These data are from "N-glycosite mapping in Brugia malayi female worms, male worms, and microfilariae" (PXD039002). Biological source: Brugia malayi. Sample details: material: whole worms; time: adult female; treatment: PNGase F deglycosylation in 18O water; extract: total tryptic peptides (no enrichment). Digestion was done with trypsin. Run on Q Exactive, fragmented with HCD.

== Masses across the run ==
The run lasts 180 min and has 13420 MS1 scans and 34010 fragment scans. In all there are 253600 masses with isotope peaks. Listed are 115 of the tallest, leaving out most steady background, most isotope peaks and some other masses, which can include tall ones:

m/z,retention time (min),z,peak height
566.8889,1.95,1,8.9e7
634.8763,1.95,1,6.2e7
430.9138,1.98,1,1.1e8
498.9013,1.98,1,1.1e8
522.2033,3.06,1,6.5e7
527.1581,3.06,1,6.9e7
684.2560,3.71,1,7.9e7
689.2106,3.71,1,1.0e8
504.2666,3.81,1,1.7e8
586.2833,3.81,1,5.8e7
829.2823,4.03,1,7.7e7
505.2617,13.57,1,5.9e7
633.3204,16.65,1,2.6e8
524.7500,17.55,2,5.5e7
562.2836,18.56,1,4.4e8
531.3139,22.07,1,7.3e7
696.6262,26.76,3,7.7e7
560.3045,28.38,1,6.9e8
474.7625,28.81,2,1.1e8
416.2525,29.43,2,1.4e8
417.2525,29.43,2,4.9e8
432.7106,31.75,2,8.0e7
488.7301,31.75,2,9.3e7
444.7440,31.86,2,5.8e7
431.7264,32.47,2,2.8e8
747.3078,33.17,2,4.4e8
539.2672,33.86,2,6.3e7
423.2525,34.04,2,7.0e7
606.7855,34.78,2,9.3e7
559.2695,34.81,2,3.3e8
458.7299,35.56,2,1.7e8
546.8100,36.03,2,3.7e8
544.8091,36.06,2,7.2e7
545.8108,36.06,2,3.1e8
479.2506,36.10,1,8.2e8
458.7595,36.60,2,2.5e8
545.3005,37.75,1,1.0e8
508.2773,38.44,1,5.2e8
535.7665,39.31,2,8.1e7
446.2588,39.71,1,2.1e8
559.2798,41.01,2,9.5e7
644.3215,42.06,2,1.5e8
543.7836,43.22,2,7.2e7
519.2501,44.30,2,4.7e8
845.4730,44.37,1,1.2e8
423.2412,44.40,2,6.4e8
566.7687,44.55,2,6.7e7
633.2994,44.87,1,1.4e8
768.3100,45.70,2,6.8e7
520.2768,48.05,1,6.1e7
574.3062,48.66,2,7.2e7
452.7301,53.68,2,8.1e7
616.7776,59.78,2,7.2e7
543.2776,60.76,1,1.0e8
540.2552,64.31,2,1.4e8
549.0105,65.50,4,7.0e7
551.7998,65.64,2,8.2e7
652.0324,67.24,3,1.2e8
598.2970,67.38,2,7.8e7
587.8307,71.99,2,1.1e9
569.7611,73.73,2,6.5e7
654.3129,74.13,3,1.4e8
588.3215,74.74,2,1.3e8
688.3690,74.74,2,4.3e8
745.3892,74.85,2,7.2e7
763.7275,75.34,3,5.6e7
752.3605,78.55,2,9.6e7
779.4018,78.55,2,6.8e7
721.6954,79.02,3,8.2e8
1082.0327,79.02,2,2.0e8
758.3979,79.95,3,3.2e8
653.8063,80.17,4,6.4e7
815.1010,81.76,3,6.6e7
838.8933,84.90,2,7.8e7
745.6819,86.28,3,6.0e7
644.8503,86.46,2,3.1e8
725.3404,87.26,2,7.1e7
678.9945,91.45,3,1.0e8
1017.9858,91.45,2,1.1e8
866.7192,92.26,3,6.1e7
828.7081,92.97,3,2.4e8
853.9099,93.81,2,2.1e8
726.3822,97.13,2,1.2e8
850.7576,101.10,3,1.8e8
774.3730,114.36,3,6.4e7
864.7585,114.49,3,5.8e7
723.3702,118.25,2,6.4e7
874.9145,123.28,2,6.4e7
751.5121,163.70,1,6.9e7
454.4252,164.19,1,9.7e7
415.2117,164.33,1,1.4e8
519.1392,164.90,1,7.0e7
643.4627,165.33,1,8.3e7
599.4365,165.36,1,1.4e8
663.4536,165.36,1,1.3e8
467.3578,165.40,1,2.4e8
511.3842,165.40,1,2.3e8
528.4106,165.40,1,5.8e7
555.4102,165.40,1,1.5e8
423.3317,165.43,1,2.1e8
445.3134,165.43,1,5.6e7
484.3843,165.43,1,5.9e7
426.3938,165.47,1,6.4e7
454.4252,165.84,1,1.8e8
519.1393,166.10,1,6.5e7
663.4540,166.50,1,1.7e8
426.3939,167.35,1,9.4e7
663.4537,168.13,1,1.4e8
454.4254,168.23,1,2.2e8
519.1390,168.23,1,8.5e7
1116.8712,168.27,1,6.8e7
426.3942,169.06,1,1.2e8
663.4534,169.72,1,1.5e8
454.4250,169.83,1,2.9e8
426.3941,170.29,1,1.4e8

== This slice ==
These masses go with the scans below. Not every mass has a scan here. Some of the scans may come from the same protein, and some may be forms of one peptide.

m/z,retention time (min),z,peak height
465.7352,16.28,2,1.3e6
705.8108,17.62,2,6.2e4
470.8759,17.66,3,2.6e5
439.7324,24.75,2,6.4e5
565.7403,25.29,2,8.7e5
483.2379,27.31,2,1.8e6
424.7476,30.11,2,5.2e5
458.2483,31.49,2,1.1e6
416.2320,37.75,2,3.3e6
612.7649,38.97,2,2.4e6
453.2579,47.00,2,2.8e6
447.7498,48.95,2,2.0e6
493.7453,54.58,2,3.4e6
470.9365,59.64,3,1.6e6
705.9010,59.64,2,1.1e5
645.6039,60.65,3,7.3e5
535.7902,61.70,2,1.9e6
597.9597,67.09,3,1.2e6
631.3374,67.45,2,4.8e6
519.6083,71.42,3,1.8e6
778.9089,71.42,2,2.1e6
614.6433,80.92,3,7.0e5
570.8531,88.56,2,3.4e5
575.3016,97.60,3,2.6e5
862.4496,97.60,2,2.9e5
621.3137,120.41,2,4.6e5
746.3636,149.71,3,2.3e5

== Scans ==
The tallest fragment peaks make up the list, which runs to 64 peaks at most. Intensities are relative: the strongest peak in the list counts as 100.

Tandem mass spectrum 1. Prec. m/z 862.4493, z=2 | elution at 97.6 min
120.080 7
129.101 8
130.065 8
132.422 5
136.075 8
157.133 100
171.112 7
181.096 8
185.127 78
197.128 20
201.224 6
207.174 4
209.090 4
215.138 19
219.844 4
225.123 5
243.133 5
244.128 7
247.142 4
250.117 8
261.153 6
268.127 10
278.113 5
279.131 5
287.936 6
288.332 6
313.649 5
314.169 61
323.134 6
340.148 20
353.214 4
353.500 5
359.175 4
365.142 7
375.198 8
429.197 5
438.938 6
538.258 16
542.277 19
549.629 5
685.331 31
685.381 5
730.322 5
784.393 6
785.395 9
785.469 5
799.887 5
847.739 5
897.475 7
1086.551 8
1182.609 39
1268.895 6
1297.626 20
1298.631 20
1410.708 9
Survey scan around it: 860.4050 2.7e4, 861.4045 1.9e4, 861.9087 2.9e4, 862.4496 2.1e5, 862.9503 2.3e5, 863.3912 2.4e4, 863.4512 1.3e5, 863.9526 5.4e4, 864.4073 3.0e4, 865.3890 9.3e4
Ranking: {"AIEIDPTSIVFYNNK": "secure, 99%"}
Peak annotations: {"157.13": "a2", "185.13": "b2", "314.17": "b3", "1182.61": "y10", "685.33": "y5", "1298.63": "y11 M+1", "1297.63": "y11", "215.14": "internal IE-CO", "542.28": "b5", "538.26": "y4", "1410.71": "y12", "129.10": "y1-H2O", "375.20": "y3", "136.08": "immonium Y", "250.12": "internal YN-CO", "244.13": "y2-NH3", "120.08": "immonium F", "897.48": "y7", "261.15": "y2", "784.39": "y6", "225.12": "internal IE-H2O", "243.13": "internal IE", "278.11": "internal YN", "247.14": "internal VF"}

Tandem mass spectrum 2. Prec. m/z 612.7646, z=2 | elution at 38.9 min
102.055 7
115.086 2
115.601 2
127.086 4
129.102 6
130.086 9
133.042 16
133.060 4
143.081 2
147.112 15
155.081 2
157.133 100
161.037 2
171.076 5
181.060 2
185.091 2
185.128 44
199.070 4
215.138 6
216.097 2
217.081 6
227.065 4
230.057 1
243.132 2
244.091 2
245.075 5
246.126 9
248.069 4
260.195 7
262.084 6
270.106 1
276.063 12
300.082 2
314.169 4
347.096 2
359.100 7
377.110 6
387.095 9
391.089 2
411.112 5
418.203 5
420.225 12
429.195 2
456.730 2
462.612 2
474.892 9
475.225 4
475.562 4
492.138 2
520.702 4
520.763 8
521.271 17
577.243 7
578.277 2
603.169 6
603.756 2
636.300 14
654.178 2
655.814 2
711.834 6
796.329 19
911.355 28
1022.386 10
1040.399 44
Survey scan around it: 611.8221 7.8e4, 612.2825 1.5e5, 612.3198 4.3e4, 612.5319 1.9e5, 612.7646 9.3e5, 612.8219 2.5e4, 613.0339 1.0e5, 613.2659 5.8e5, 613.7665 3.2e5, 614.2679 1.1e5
Ranking: {"ALEDC[Carbamidomethyl]DTC[Carbamidomethyl]IK": "secure, 99%"}
Peak annotations: {"157.13": "a2", "185.13": "b2", "1040.40": "y8", "911.36": "y7", "796.33": "y6", "521.27": "y4", "133.04": "immonium C(cam)", "147.11": "y1", "636.30": "y5", "276.06": "internal DC[Carbamidomethyl]", "420.23": "y3", "1022.39": "y8-H2O", "130.09": "y1-NH3", "102.06": "immonium E", "359.10": "internal C[Carbamidomethyl]DT-H2O", "260.20": "y2", "577.24": "y9 2+", "377.11": "internal C[Carbamidomethyl]DT", "262.08": "internal TC[Carbamidomethyl]", "129.10": "y1-H2O", "217.08": "internal DT", "215.14": "internal LE-CO", "245.08": "internal ED", "227.07": "internal ED-H2O", "199.07": "internal DT-H2O", "248.07": "internal DC[Carbamidomethyl]-CO", "520.70": "y8 2+", "314.17": "b3", "492.14": "internal DC[Carbamidomethyl]DT", "429.20": "b4", "243.13": "internal LE", "603.76": "parent-H2O 2+", "391.09": "internal DC[Carbamidomethyl]D"}

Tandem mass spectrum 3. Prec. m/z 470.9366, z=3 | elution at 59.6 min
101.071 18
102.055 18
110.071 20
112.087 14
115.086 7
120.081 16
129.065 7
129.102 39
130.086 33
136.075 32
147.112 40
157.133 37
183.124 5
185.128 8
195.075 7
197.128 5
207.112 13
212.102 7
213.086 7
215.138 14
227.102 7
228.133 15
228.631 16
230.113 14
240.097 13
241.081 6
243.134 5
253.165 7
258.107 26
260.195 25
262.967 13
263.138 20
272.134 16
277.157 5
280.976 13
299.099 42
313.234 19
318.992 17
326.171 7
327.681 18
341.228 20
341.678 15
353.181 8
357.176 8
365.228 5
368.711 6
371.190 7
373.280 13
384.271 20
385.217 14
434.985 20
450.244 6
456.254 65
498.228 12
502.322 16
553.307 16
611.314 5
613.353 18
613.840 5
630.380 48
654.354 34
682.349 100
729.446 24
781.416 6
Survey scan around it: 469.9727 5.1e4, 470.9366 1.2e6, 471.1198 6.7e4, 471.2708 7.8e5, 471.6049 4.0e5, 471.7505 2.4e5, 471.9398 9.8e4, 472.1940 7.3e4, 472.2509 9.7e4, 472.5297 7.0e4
Ranking: {"ALRDPEVQEILK": "secure, 99%"}
Peak annotations: {"682.35": "b6", "456.25": "b4", "630.38": "y5", "147.11": "y1", "129.10": "y1-H2O", "157.13": "a2", "654.35": "a6", "130.09": "y1-NH3", "258.11": "internal QE", "260.20": "y2", "729.45": "y6", "341.23": "b3", "313.23": "a3", "102.06": "immonium E", "101.07": "immonium Q", "613.35": "y5-NH3", "272.13": "internal RD", "502.32": "y4", "228.63": "b4 2+", "553.31": "b5", "228.13": "internal VQ", "341.68": "b6 2+", "215.14": "internal EI-CO", "385.22": "internal LRD", "230.11": "internal QE-CO", "112.09": "immonium R-NH3", "240.10": "internal QE-H2O", "373.28": "y3", "498.23": "internal RDPE", "353.18": "internal QEI-H2O", "357.18": "internal EVQ", "185.13": "b2", "371.19": "internal QEI", "213.09": "internal DP", "227.10": "internal PE", "326.17": "internal PEV", "781.42": "b7", "243.13": "internal EI", "613.84": "y10 2+", "277.16": "b5 2+", "365.23": "y6 2+"}

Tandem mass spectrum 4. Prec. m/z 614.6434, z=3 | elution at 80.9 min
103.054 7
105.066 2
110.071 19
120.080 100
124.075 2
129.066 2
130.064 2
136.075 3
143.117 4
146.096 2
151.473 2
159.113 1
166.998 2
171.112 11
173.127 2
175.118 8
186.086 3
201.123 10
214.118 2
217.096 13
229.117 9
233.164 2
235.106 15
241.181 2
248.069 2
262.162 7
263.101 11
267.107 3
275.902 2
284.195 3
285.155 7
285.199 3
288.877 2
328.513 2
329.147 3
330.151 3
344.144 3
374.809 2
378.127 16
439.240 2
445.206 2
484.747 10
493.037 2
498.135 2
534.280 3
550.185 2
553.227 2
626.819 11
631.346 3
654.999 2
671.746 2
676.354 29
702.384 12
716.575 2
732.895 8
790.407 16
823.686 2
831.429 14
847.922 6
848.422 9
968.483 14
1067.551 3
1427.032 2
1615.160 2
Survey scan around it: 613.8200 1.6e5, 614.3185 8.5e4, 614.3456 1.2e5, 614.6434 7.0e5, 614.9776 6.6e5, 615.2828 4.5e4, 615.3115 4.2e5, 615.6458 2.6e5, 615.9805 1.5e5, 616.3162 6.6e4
Ranking: {"FDDLVNAVHEATNAGIR": "secure, 99%"}
Peak annotations: {"120.08": "immonium F", "676.35": "y13 2+", "110.07": "immonium H", "790.41": "y15 2+", "378.13": "b3", "235.11": "a2", "968.48": "y9", "831.43": "y8", "702.38": "y7", "626.82": "y12 2+", "263.10": "b2", "171.11": "internal AV", "484.75": "y9 2+", "201.12": "internal DL-CO", "848.42": "y16 2+ M+1", "229.12": "internal DL", "732.90": "y14 2+", "175.12": "y1", "285.16": "internal VNA", "847.92": "y16 2+", "143.12": "internal AV-CO", "344.14": "internal DDL", "631.35": "y6", "186.09": "internal NA", "1067.55": "y10", "267.11": "internal HE", "534.28": "y10 2+", "214.12": "internal VN", "129.07": "internal AG"}

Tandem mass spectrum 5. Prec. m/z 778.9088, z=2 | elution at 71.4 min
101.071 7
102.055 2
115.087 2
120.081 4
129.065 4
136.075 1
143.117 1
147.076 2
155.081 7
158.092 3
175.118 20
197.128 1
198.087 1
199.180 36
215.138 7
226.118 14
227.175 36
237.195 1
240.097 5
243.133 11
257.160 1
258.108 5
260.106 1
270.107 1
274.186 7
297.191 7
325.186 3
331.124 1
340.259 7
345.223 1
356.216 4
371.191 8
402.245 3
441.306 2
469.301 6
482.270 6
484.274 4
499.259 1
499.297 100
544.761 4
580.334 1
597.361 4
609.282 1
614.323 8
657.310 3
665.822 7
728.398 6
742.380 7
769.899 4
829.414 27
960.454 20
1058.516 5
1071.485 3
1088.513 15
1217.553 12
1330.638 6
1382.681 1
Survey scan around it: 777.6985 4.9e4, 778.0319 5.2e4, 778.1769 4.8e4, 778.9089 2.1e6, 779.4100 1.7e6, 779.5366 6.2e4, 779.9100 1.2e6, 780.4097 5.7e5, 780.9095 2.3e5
Ranking: {"LLLEQMSQDPGAVR": "secure, 99%"}
Peak annotations: {"499.30": "y5", "227.18": "b2", "199.18": "a2", "829.41": "y8", "175.12": "y1", "960.45": "y9", "1088.51": "y10", "226.12": "internal PGA", "1217.55": "y11", "243.13": "internal LE", "614.32": "y6", "371.19": "internal LEQ", "101.07": "immonium Q", "215.14": "internal LE-CO", "665.82": "y12 2+", "155.08": "internal PG", "742.38": "y7", "274.19": "y2", "340.26": "b3", "1330.64": "y12", "482.27": "y5-NH3", "728.40": "b6", "469.30": "b4", "258.11": "internal EQ", "1058.52": "b9", "240.10": "internal EQ-H2O", "356.22": "internal LLE", "597.36": "b5", "769.90": "parent-H2O 2+", "484.27": "internal LLEQ", "544.76": "y10 2+", "129.07": "internal GA", "325.19": "internal PGAV", "1071.49": "y10-NH3", "158.09": "y1-NH3", "402.25": "y4", "657.31": "y12-NH3 2+", "102.06": "immonium E", "441.31": "a4", "257.16": "y2-NH3", "331.12": "internal SQD", "345.22": "y3", "580.33": "b5-NH3", "270.11": "internal DPG", "260.11": "internal QM", "609.28": "y11 2+"}

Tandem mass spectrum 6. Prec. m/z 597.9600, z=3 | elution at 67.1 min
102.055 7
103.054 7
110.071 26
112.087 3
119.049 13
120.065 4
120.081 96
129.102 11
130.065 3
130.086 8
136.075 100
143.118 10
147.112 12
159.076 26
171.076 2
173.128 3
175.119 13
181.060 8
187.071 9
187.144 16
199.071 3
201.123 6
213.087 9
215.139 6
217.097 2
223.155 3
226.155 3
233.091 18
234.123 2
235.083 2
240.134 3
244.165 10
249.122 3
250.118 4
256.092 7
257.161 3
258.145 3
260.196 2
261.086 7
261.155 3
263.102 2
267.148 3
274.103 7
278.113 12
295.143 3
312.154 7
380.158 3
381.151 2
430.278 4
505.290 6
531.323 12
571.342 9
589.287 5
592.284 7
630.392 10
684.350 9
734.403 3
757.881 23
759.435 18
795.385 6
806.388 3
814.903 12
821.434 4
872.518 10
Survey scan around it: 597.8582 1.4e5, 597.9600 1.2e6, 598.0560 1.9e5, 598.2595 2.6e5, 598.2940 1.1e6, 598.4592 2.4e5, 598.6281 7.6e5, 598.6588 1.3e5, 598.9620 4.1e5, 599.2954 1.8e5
Ranking: {"YNFDENHIEVTGVVR": "secure, 99%"}
Peak annotations: {"136.08": "immonium Y", "120.08": "immonium F", "159.08": "internal TG", "110.07": "immonium H", "757.88": "y13 2+", "759.44": "y7", "175.12": "y1", "814.90": "y14 2+", "278.11": "b2", "531.32": "y5", "872.52": "y8", "630.39": "y6", "684.35": "y12 2+", "261.09": "b2-NH3", "102.06": "immonium E", "592.28": "parent-NH3 3+", "201.12": "internal VT", "505.29": "y9 2+", "250.12": "a2", "430.28": "y4", "240.13": "internal VTG-H2O", "173.13": "internal VT-CO", "257.16": "y2-NH3", "258.15": "internal VTG", "112.09": "immonium R-NH3", "806.39": "y14-NH3 2+", "381.15": "internal ENH", "263.10": "internal FD"}

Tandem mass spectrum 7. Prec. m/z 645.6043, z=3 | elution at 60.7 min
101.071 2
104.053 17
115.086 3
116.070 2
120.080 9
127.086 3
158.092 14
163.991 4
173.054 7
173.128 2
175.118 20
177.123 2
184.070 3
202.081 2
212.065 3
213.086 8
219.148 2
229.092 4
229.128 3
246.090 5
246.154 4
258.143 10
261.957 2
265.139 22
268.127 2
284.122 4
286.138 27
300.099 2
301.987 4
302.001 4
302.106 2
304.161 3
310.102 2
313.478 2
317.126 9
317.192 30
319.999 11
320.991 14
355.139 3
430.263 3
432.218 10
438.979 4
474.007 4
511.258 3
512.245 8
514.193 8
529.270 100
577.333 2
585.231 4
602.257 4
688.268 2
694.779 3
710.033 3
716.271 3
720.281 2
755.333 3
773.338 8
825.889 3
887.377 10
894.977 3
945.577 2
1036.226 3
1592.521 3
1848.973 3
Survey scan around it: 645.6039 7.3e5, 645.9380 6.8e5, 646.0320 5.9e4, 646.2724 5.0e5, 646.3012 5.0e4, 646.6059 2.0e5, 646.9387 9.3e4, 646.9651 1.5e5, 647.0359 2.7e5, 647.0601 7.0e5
Ranking: {"DGLMNAMSNNNEDPDAAR": "secure, 99%"}
Peak annotations: {"529.27": "y5", "317.19": "y3", "286.14": "b3", "265.14": "y5 2+", "175.12": "y1", "104.05": "immonium M", "158.09": "y1-NH3", "258.14": "a3", "432.22": "y4", "887.38": "y8", "317.13": "internal MNA", "773.34": "y7", "213.09": "internal DP", "514.19": "b5-NH3", "512.25": "y5-NH3", "173.05": "b2", "246.09": "internal MN", "229.09": "internal NN", "284.12": "internal PDA", "602.26": "b6", "585.23": "b6-NH3", "246.15": "y2", "184.07": "internal SN-H2O", "229.13": "y2-NH3", "511.26": "y5-H2O", "755.33": "y7-H2O", "716.27": "b7-NH3", "202.08": "internal SN", "268.13": "b3-H2O"}

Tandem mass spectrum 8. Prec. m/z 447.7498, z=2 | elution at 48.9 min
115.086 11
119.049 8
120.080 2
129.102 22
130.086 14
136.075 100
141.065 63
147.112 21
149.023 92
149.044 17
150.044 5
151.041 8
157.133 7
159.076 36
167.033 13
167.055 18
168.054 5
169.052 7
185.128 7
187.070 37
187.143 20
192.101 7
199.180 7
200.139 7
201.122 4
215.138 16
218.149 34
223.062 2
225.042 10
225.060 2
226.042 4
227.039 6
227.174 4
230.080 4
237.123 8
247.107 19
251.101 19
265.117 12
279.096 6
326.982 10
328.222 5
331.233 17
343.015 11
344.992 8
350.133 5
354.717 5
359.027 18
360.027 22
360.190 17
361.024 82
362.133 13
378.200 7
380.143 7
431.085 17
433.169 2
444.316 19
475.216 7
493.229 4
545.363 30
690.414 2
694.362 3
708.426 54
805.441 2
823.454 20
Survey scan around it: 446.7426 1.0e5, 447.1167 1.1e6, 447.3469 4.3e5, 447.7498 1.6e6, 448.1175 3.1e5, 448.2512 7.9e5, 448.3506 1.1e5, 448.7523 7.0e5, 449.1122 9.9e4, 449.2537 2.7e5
Ranking: {"ADYTLIAK": "secure, 99%"}
Peak annotations: {"136.08": "immonium Y", "708.43": "y6", "187.07": "b2", "159.08": "a2", "218.15": "y2", "545.36": "y5", "129.10": "y1-H2O", "147.11": "y1", "823.45": "y7", "444.32": "y4", "331.23": "y3", "360.19": "internal YTL-H2O", "130.09": "y1-NH3", "362.13": "internal DYT-H2O", "200.14": "y2-H2O", "380.14": "internal DYT", "378.20": "internal YTL", "354.72": "y6 2+", "328.22": "internal TLI", "350.13": "b3", "201.12": "y2-NH3", "493.23": "internal DYTL", "433.17": "b4-H2O", "690.41": "y6-H2O", "805.44": "y7-H2O"}

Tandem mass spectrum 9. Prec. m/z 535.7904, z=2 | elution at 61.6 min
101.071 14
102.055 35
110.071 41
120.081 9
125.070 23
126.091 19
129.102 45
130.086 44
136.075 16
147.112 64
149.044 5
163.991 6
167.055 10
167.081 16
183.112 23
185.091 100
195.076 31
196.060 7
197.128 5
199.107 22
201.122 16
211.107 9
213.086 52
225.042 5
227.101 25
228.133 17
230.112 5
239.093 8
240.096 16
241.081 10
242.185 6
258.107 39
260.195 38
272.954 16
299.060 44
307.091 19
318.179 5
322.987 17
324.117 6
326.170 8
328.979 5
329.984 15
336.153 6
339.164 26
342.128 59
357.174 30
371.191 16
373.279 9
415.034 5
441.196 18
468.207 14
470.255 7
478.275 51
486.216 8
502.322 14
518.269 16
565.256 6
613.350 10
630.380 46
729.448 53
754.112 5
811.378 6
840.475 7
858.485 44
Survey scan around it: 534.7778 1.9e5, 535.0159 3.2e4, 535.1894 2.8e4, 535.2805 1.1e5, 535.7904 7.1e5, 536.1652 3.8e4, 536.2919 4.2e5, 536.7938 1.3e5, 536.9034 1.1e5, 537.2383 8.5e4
Relative to scan 3, the neutral mass is about 340.22 Da lighter. Recurring here: scan 3's y1, y2, y3, y4, y5 and y6. Shifted by that mass: that scan's b5 to 213.09 (b2 here), b6 to 342.13 (b3 here), b7 to 441.20 (b4 here).
Ranking: {"DPEVQEILK": "secure, 99%"}
Peak annotations: {"185.09": "a2", "147.11": "y1", "342.13": "b3", "729.45": "y6", "213.09": "b2", "478.28": "y8 2+", "630.38": "y5", "129.10": "y1-H2O", "130.09": "y1-NH3", "858.49": "y7", "258.11": "internal QE", "260.20": "y2", "102.06": "immonium E", "195.08": "b2-H2O", "357.17": "internal EVQ", "339.16": "internal EVQ-H2O", "227.10": "internal PE", "199.11": "internal PE-CO", "441.20": "b4", "228.13": "internal VQ", "371.19": "internal QEI", "240.10": "internal QE-H2O", "101.07": "immonium Q", "502.32": "y4", "613.35": "y5-NH3", "373.28": "y3", "486.22": "internal EVQE", "326.17": "internal PEV", "470.26": "internal VQEI", "840.48": "y7-H2O", "811.38": "b7", "242.19": "y2-H2O", "324.12": "b3-H2O", "230.11": "internal QE-CO"}

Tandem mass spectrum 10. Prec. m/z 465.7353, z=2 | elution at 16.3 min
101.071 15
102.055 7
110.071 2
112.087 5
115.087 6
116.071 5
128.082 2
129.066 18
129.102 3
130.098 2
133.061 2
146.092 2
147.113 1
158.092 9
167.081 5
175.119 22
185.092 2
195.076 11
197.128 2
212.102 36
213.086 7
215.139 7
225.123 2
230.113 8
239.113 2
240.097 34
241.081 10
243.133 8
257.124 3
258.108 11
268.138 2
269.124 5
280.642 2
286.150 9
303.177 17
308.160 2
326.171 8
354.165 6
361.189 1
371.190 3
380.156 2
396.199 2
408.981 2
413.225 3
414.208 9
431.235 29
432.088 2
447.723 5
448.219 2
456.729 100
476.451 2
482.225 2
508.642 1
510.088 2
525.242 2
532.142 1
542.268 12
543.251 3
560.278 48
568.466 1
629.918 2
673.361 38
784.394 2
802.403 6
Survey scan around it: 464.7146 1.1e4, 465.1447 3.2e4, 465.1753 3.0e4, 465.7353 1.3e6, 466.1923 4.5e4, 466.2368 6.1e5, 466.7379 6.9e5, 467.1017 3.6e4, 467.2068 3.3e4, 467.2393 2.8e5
Ranking: {"QEIEQQR": "secure, 98%"}
Peak annotations: {"456.73": "parent-H2O 2+", "560.28": "y4", "673.36": "y5", "240.10": "b2-H2O", "431.24": "y3", "175.12": "y1", "303.18": "y2", "101.07": "a1", "542.27": "y4-H2O", "258.11": "b2", "241.08": "b2-NH3", "158.09": "y1-NH3", "414.21": "y3-NH3", "286.15": "y2-NH3", "243.13": "internal EI", "230.11": "a2", "102.06": "immonium E", "215.14": "internal EI-CO", "802.40": "y6", "354.17": "b3-NH3", "112.09": "immonium R-NH3", "257.12": "internal QQ", "371.19": "b3", "543.25": "y4-NH3", "413.23": "y3-H2O", "784.39": "y6-H2O", "225.12": "internal EI-H2O", "280.64": "y4 2+", "482.23": "b4-H2O"}

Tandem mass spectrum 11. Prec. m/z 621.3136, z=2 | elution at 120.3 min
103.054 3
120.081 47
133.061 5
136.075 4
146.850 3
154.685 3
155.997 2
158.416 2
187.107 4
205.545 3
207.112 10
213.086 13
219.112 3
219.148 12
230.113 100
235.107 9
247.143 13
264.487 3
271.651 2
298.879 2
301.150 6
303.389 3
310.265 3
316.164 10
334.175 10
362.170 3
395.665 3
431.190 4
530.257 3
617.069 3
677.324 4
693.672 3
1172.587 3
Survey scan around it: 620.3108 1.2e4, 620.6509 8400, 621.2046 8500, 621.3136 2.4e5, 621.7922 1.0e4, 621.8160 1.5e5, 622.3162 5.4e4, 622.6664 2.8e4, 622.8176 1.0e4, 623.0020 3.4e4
Ranking: {"FVSFVDVFAPN": "secure, 99%"}
Peak annotations: {"230.11": "y2", "120.08": "immonium F", "247.14": "b2", "213.09": "y2-NH3", "219.15": "a2", "334.18": "b3", "316.16": "b3-H2O", "207.11": "internal SF-CO", "235.11": "internal SF", "301.15": "y3", "133.06": "y1", "431.19": "y4-NH3", "187.11": "internal VS", "677.32": "b6-H2O", "530.26": "y5-NH3", "362.17": "internal FVD", "219.11": "internal FA"}

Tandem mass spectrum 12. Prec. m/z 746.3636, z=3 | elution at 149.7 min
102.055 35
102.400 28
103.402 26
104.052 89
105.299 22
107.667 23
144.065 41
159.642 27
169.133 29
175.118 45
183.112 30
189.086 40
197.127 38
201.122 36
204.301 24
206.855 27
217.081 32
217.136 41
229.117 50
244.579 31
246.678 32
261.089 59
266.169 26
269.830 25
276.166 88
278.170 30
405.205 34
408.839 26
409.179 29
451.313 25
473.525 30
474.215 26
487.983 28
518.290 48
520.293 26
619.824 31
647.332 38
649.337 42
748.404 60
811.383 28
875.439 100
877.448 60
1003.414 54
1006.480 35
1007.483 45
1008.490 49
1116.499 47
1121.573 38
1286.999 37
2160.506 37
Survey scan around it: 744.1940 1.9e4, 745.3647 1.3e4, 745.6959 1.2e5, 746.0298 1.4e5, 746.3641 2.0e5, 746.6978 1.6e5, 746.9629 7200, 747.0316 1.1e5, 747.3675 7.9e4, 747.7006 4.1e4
Ranking: {"DTSGLDDLDAILMEVELETR via the M+2 peak": "secure, 99%"}
Peak annotations: {"875.44": "y7", "104.05": "immonium M", "276.17": "y2", "1003.41": "b10", "1008.49": "y8 M+2", "518.29": "y4", "1116.50": "b11", "175.12": "y1", "1007.48": "y8 M+1", "189.09": "a2", "647.33": "y5", "1006.48": "y8", "102.06": "immonium E", "405.21": "y3", "217.08": "b2", "474.22": "b5"}

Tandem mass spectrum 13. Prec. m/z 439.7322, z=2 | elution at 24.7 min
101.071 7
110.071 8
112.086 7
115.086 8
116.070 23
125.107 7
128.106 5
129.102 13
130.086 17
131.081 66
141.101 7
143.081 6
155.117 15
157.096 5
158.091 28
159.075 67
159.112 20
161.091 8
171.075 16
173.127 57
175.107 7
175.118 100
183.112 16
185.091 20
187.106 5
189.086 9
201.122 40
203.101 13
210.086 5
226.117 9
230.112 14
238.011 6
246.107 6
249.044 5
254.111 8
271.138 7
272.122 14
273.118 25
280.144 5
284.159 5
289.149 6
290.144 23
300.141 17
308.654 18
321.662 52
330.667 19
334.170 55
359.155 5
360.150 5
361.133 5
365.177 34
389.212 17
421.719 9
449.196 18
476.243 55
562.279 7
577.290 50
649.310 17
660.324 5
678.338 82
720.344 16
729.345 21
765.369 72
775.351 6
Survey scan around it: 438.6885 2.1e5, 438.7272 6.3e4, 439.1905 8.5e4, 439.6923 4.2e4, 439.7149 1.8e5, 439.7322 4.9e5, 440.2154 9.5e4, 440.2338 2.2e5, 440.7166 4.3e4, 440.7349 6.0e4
Ranking: {"LSTTSVDR": "secure, 99%"}
Peak annotations: {"175.12": "y1", "678.34": "y6", "765.37": "y7", "173.13": "a2", "476.24": "y4", "577.29": "y5", "201.12": "b2", "158.09": "y1-NH3", "273.12": "y2-NH3", "290.14": "y2", "159.11": "internal SV-CO", "185.09": "internal TT-H2O", "330.67": "y6-H2O 2+", "389.21": "y3", "183.11": "b2-H2O", "171.08": "internal ST-H2O", "230.11": "y4-NH3 2+", "203.10": "internal TT", "189.09": "internal ST", "161.09": "internal ST-CO", "112.09": "immonium R-NH3", "175.11": "internal TT-CO", "289.15": "y5 2+", "187.11": "internal SV", "284.16": "b3-H2O", "280.14": "y5-H2O 2+", "660.32": "y6-H2O"}

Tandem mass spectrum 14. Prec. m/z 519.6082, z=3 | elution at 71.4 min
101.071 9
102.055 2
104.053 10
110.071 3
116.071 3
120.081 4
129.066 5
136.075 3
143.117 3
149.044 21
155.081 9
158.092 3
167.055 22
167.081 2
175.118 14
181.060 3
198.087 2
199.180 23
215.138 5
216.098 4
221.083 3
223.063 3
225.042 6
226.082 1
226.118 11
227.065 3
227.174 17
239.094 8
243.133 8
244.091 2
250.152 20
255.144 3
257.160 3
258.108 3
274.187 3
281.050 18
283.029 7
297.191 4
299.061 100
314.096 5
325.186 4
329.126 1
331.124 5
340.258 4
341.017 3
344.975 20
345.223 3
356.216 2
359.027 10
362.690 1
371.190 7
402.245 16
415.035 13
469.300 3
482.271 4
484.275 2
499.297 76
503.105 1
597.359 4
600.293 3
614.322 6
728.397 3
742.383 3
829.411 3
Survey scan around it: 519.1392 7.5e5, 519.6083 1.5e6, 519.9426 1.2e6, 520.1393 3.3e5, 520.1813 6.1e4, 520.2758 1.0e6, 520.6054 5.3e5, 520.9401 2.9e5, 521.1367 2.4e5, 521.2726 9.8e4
Same neutral mass as scan 5, in a different charge state and at about the same time. The peaks in common include scan 5's y1, y2, y3, y4, y5, y6, y7 and y8.
Ranking: {"LLLEQMSQDPGAVR": "secure, 99%"}
Peak annotations: {"499.30": "y5", "199.18": "a2", "250.15": "y5 2+", "227.17": "b2", "402.25": "y4", "175.12": "y1", "226.12": "internal PGA", "104.05": "immonium M", "101.07": "immonium Q", "371.19": "internal LEQ", "614.32": "y6", "331.12": "internal SQD", "325.19": "internal PGAV", "340.26": "b3", "597.36": "b5", "482.27": "y5-NH3", "158.09": "y1-NH3", "829.41": "y8", "274.19": "y2", "742.38": "y7", "345.22": "y3", "728.40": "b6", "257.16": "y2-NH3", "469.30": "b4", "356.22": "internal LLE", "484.28": "internal LLEQ", "102.06": "immonium E", "362.69": "y7-H2O 2+"}

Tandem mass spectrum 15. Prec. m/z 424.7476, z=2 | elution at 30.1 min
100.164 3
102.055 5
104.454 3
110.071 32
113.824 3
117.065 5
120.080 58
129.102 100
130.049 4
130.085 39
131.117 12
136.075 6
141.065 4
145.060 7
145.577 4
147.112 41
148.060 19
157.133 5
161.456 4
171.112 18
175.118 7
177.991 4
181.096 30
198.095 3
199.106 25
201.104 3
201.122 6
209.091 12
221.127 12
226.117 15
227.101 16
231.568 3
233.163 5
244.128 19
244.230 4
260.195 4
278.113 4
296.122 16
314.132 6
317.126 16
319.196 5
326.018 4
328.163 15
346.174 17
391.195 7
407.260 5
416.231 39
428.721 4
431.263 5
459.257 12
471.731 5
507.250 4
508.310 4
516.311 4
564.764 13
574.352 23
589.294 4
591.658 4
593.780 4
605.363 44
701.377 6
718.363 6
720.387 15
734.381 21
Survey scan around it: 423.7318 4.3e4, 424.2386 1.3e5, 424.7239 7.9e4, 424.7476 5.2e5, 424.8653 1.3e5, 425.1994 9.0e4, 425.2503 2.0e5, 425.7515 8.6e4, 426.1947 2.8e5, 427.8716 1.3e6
Ranking: {"KDPTFIK": "secure, 99%"}
Peak annotations: {"129.10": "y1-H2O", "120.08": "immonium F", "605.36": "y5", "147.11": "y1", "416.23": "parent-NH3 2+", "130.09": "y1-NH3", "244.13": "b2", "346.17": "internal PTF", "227.10": "b2-NH3", "296.12": "internal DPT-H2O", "328.16": "internal PTF-H2O", "720.39": "y6", "226.12": "b2-H2O", "459.26": "internal PTFI", "314.13": "internal DPT", "407.26": "y3", "260.20": "y2", "589.29": "b5", "508.31": "y4"}

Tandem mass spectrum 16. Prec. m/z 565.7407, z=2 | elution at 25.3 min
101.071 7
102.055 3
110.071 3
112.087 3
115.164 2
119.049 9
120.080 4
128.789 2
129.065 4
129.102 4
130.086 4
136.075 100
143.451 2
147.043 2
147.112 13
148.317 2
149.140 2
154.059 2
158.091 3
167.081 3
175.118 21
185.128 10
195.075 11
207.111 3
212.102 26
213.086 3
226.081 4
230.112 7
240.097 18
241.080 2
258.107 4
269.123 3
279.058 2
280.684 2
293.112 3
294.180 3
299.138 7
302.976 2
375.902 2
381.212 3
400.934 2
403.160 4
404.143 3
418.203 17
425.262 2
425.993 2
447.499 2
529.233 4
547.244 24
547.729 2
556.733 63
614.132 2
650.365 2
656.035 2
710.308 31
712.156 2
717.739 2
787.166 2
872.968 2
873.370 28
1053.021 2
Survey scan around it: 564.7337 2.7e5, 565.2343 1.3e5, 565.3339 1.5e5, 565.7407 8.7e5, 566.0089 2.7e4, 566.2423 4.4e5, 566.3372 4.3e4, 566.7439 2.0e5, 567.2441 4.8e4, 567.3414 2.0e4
Ranking: {"QEYYENER": "secure, 99%"}
Peak annotations: {"136.08": "immonium Y", "556.73": "parent-H2O 2+", "710.31": "y5", "873.37": "y6", "547.24": "y4", "175.12": "y1", "240.10": "b2-H2O", "418.20": "y3", "230.11": "a2", "101.07": "a1", "258.11": "b2", "403.16": "b3-H2O", "529.23": "y4-H2O", "293.11": "internal EY", "102.06": "immonium E", "112.09": "immonium R-NH3", "404.14": "b3-NH3", "158.09": "y1-NH3", "241.08": "b2-NH3"}

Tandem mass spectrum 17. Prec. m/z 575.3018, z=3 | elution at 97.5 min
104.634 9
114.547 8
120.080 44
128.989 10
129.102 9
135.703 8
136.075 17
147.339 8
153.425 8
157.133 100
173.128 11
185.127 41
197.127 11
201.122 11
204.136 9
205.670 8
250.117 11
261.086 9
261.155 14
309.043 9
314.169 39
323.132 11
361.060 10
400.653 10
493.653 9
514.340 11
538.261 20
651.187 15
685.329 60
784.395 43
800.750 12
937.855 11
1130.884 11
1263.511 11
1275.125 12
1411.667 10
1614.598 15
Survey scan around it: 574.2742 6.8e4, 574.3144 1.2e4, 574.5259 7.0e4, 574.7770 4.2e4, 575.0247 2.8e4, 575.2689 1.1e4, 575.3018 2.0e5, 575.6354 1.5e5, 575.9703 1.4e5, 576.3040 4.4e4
Same neutral mass as scan 1, at another charge and at about the same time. Shared peaks include that scan's b2, b3, y2, y4, y5 and y6.
Ranking: {"AIEIDPTSIVFYNNK": "probable, 90%"}
Peak annotations: {"157.13": "a2", "685.33": "y5", "120.08": "immonium F", "784.40": "y6", "185.13": "b2", "314.17": "b3", "538.26": "y4", "136.08": "immonium Y", "261.16": "y2", "201.12": "internal SI", "173.13": "internal SI-CO", "129.10": "y1-H2O"}

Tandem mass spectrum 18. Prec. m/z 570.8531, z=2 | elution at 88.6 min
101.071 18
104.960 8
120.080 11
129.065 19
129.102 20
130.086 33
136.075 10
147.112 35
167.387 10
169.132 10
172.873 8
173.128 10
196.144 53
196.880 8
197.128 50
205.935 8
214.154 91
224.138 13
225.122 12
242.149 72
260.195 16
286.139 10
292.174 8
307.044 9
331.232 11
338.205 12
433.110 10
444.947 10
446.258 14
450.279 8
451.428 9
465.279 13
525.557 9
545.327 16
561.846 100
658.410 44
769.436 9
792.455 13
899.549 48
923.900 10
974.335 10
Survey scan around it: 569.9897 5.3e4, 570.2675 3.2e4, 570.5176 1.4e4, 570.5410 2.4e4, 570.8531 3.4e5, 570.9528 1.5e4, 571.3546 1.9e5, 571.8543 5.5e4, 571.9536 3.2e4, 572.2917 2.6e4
Ranking: {"QILQIVDALK": "secure, 99%"}
Peak annotations: {"561.85": "parent-H2O 2+", "214.15": "a2", "242.15": "b2", "899.55": "y8", "658.41": "y6", "147.11": "y1", "130.09": "y1-NH3", "129.10": "y1-H2O", "101.07": "a1", "545.33": "y5", "260.20": "y2", "446.26": "y4", "224.14": "b2-H2O", "792.46": "b7-H2O", "465.28": "b4-H2O", "338.21": "b3-NH3", "225.12": "b2-NH3", "331.23": "y3", "286.14": "internal VDA", "769.44": "y7-NH3", "450.28": "y8 2+"}

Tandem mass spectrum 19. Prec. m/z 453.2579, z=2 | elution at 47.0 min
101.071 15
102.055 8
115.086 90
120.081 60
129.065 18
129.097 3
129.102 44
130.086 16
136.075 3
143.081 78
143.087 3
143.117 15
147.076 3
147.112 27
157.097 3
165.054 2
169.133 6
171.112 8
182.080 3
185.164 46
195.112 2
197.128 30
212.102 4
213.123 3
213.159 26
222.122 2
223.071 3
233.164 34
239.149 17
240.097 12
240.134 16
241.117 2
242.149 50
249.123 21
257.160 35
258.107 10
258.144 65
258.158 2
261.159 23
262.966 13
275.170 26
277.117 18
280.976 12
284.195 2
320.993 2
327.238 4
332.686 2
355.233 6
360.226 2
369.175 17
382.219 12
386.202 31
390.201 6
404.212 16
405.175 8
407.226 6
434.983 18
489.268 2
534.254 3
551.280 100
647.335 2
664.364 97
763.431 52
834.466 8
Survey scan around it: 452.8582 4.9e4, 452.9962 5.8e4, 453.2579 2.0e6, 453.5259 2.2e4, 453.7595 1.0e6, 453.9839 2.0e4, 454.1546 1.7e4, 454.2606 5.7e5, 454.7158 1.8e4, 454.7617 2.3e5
Ranking: {"AAVLFEQK": "secure, 99%"}
Peak annotations: {"551.28": "y4", "664.36": "y5", "115.09": "a2", "143.08": "b2", "258.14": "y2-NH3", "120.08": "immonium F", "763.43": "y6", "242.15": "b3", "185.16": "internal VL-CO", "129.10": "y1-H2O", "257.16": "y2-H2O", "233.16": "internal LF-CO", "386.20": "y3-H2O", "147.11": "y1", "213.16": "internal VL", "275.17": "y2", "261.16": "internal LF", "249.12": "internal FE-CO", "277.12": "internal FE", "404.21": "y3", "130.09": "y1-NH3", "143.12": "internal AV-CO", "101.07": "immonium Q", "382.22": "y6 2+", "240.10": "internal EQ-H2O", "258.11": "internal EQ", "171.11": "internal AV", "834.47": "y7", "405.18": "internal FEQ", "102.06": "immonium E", "355.23": "b4", "390.20": "internal LFE", "327.24": "a4", "534.25": "y4-NH3", "284.20": "internal AVL", "360.23": "internal VLF", "647.34": "y5-NH3", "332.69": "y5 2+", "489.27": "internal VLFE"}

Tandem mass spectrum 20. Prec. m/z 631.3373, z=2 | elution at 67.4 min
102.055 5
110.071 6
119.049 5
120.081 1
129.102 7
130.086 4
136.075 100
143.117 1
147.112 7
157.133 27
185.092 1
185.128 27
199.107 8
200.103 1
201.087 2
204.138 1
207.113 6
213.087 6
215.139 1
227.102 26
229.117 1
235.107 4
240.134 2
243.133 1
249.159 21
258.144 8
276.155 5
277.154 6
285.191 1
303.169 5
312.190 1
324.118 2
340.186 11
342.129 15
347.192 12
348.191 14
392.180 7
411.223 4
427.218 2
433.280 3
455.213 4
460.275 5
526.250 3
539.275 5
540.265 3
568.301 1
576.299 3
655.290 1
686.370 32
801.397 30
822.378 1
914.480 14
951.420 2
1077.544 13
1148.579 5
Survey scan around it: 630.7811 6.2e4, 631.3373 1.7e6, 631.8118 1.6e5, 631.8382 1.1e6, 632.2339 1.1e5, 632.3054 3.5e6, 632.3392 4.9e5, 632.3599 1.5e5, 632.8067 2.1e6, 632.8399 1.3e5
Ranking: {"LAYIDPEIAEK": "secure, 99%"}
Peak annotations: {"136.08": "immonium Y", "686.37": "y6", "801.40": "y7", "157.13": "a2", "185.13": "b2", "227.10": "internal PE", "249.16": "internal YI-CO", "342.13": "internal DPE", "914.48": "y8", "348.19": "b3", "1077.54": "y9", "347.19": "y3", "340.19": "internal PEI", "199.11": "internal PE-CO", "258.14": "y2-H2O", "147.11": "y1", "392.18": "internal YID", "129.10": "y1-H2O", "277.15": "internal YI", "213.09": "internal DP", "207.11": "internal AY-CO", "539.28": "y9 2+", "460.28": "y4", "102.06": "immonium E", "1148.58": "y10", "276.16": "y2", "235.11": "internal AY", "130.09": "y1-NH3", "455.21": "internal IDPE", "411.22": "internal PEIA", "576.30": "b5", "540.27": "internal PEIAE", "201.09": "internal AE", "324.12": "internal DPE-H2O", "215.14": "internal EI-CO", "243.13": "internal EI", "185.09": "internal DP-CO", "229.12": "internal ID"}

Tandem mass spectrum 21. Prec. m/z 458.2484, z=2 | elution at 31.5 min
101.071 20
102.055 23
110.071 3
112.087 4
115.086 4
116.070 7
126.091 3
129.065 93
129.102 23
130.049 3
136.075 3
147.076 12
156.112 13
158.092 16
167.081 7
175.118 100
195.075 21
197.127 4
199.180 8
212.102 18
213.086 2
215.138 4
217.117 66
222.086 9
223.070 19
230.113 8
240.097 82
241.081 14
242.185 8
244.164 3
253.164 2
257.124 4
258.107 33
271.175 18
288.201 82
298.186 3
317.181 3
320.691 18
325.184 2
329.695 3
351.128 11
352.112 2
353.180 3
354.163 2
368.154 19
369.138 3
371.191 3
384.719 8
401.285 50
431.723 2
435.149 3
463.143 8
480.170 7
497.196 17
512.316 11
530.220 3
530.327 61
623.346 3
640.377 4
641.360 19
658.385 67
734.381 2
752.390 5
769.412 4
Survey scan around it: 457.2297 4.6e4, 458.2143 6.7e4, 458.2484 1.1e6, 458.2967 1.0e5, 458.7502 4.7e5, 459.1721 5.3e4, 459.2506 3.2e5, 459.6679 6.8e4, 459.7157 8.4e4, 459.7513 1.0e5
Ranking: {"EQQEILR": "probable, 85%", "anything else": "outside chance, 15%"}
Peak annotations: {"175.12": "y1", "288.20": "y2", "240.10": "b2-H2O", "658.39": "y5", "530.33": "y4", "401.29": "y3", "258.11": "b2", "102.06": "a1", "101.07": "immonium Q", "368.15": "b3-H2O", "641.36": "y5-NH3", "271.18": "y2-NH3", "320.69": "y5-H2O 2+", "497.20": "b4-H2O", "158.09": "y1-NH3", "241.08": "b2-NH3", "512.32": "y4-H2O", "230.11": "a2", "384.72": "y6-H2O 2+", "769.41": "y6-NH3", "257.12": "internal QQ", "640.38": "y5-H2O", "112.09": "immonium R-NH3", "329.70": "y5 2+", "371.19": "internal QEI", "353.18": "internal QEI-H2O", "369.14": "b3-NH3"}

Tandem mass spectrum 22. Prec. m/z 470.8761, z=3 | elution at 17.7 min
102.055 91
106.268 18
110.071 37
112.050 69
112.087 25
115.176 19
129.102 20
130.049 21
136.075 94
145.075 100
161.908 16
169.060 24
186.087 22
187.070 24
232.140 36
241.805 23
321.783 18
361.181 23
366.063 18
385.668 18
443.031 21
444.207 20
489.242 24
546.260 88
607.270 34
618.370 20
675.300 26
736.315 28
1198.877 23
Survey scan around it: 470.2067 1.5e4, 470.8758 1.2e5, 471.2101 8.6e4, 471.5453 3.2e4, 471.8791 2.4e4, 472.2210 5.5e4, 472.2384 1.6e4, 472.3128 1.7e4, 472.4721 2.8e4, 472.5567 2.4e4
Ranking: {"KGEEYEEGQEGR": "secure, 99%"}
Peak annotations: {"136.08": "immonium Y", "102.06": "immonium E", "546.26": "y5", "232.14": "y2", "607.27": "b5", "736.32": "b6", "675.30": "y6", "112.09": "immonium R-NH3", "489.24": "y4", "361.18": "y3", "444.21": "b4"}

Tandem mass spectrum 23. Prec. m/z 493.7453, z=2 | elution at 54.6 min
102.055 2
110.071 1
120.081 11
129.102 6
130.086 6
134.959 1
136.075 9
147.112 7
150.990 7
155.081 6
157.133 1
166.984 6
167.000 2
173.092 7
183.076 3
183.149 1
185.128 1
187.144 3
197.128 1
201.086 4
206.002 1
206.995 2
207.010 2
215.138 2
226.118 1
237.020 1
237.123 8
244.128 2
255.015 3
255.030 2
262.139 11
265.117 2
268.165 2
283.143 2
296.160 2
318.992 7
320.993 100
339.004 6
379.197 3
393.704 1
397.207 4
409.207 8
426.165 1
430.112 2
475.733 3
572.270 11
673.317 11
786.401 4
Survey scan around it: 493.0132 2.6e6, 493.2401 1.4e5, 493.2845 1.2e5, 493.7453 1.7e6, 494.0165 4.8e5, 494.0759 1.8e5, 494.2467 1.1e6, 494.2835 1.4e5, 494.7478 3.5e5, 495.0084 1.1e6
Ranking: {"EALTYFDK": "secure, 99%"}
Peak annotations: {"673.32": "y5", "120.08": "immonium F", "262.14": "y2", "572.27": "y4", "136.08": "immonium Y", "409.21": "y3", "147.11": "y1", "173.09": "a2", "130.09": "y1-NH3", "129.10": "y1-H2O", "397.21": "b4-H2O", "201.09": "b2", "786.40": "y6", "183.08": "b2-H2O", "102.06": "a1", "296.16": "b3-H2O", "244.13": "y2-H2O", "393.70": "y6 2+", "426.17": "internal YFD"}

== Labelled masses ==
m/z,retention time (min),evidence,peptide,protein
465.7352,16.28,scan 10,QEIEQQR,Bm8040 (A0A1I9GCF2)
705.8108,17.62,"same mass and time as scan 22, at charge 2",KGEEYEEGQEGR,Bm8040 (A0A1I9GCF2)
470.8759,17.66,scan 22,KGEEYEEGQEGR,Bm8040 (A0A1I9GCF2)
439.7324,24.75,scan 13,LSTTSVDR,Bm9218 (A0A0K0JYI2)
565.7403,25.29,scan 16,QEYYENER,Bm8040 (A0A1I9GCF2)
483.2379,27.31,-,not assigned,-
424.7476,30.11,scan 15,KDPTFIK,bma-sti-1
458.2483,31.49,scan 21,EQQEILR,Bm8040 (A0A1I9GCF2)
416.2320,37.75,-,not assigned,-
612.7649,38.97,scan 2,ALEDC[Carbamidomethyl]DTC[Carbamidomethyl]IK,bma-sti-1
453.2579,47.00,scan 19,AAVLFEQK,bma-sti-1
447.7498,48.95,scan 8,ADYTLIAK,bma-sti-1
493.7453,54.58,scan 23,EALTYFDK,bma-sti-1
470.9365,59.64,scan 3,ALRDPEVQEILK,bma-sti-1
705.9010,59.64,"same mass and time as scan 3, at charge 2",ALRDPEVQEILK,bma-sti-1
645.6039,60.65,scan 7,DGLMNAMSNNNEDPDAAR,bma-sti-1
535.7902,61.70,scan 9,DPEVQEILK,bma-sti-1
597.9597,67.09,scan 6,YNFDENHIEVTGVVR,Bm9218 (A0A0K0JYI2)
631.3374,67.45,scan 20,LAYIDPEIAEK,bma-sti-1
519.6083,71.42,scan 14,LLLEQMSQDPGAVR,bma-sti-1
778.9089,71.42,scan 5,LLLEQMSQDPGAVR,bma-sti-1
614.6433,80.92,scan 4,FDDLVNAVHEATNAGIR,bma-map-2
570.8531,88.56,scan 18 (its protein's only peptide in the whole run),QILQIVDALK,non-specific serine/threonine protein kinase (A0A0I9N9W0) (rests on one peptide)
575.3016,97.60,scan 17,AIEIDPTSIVFYNNK,bma-sti-1
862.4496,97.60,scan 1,AIEIDPTSIVFYNNK,bma-sti-1
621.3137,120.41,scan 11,FVSFVDVFAPN,Bm9218 (A0A0K0JYI2)
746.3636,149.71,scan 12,DTSGLDDLDAILMEVELETR via the M+2 peak,bma-map-2

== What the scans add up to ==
- Scans 1, 2, 3, 5, 7, 8, 9, 14, 15, 17, 19, 20 and 23: 11 peptides of Stress-induced-phosphoprotein 1 (bma-sti-1, A0A0J9Y4X1). These scans cover residues 30-52, 73-80, 97-104, 131-141, 192-208, 245-262, 265-276 and 282-295 of its 319 residues.
- Scans 4 and 12: 2 peptides of Methionine aminopeptidase 2 (bma-map-2, A0A0H5SJL5). These scans cover residues 13-32 and 231-247 of its 438 residues.
- Scans 6, 11 and 13: 3 peptides of Bm9218 (Bm9218, A0A0K0JYI2). These scans cover residues 66-80, 99-106 and 112-122 of its 198 residues.
- Scans 10, 16, 21 and 22: 4 peptides of Bm8040 (Bm8040, A0A1I9GCF2). These scans cover residues 435-441, 473-480 and 630-648 of its 877 residues.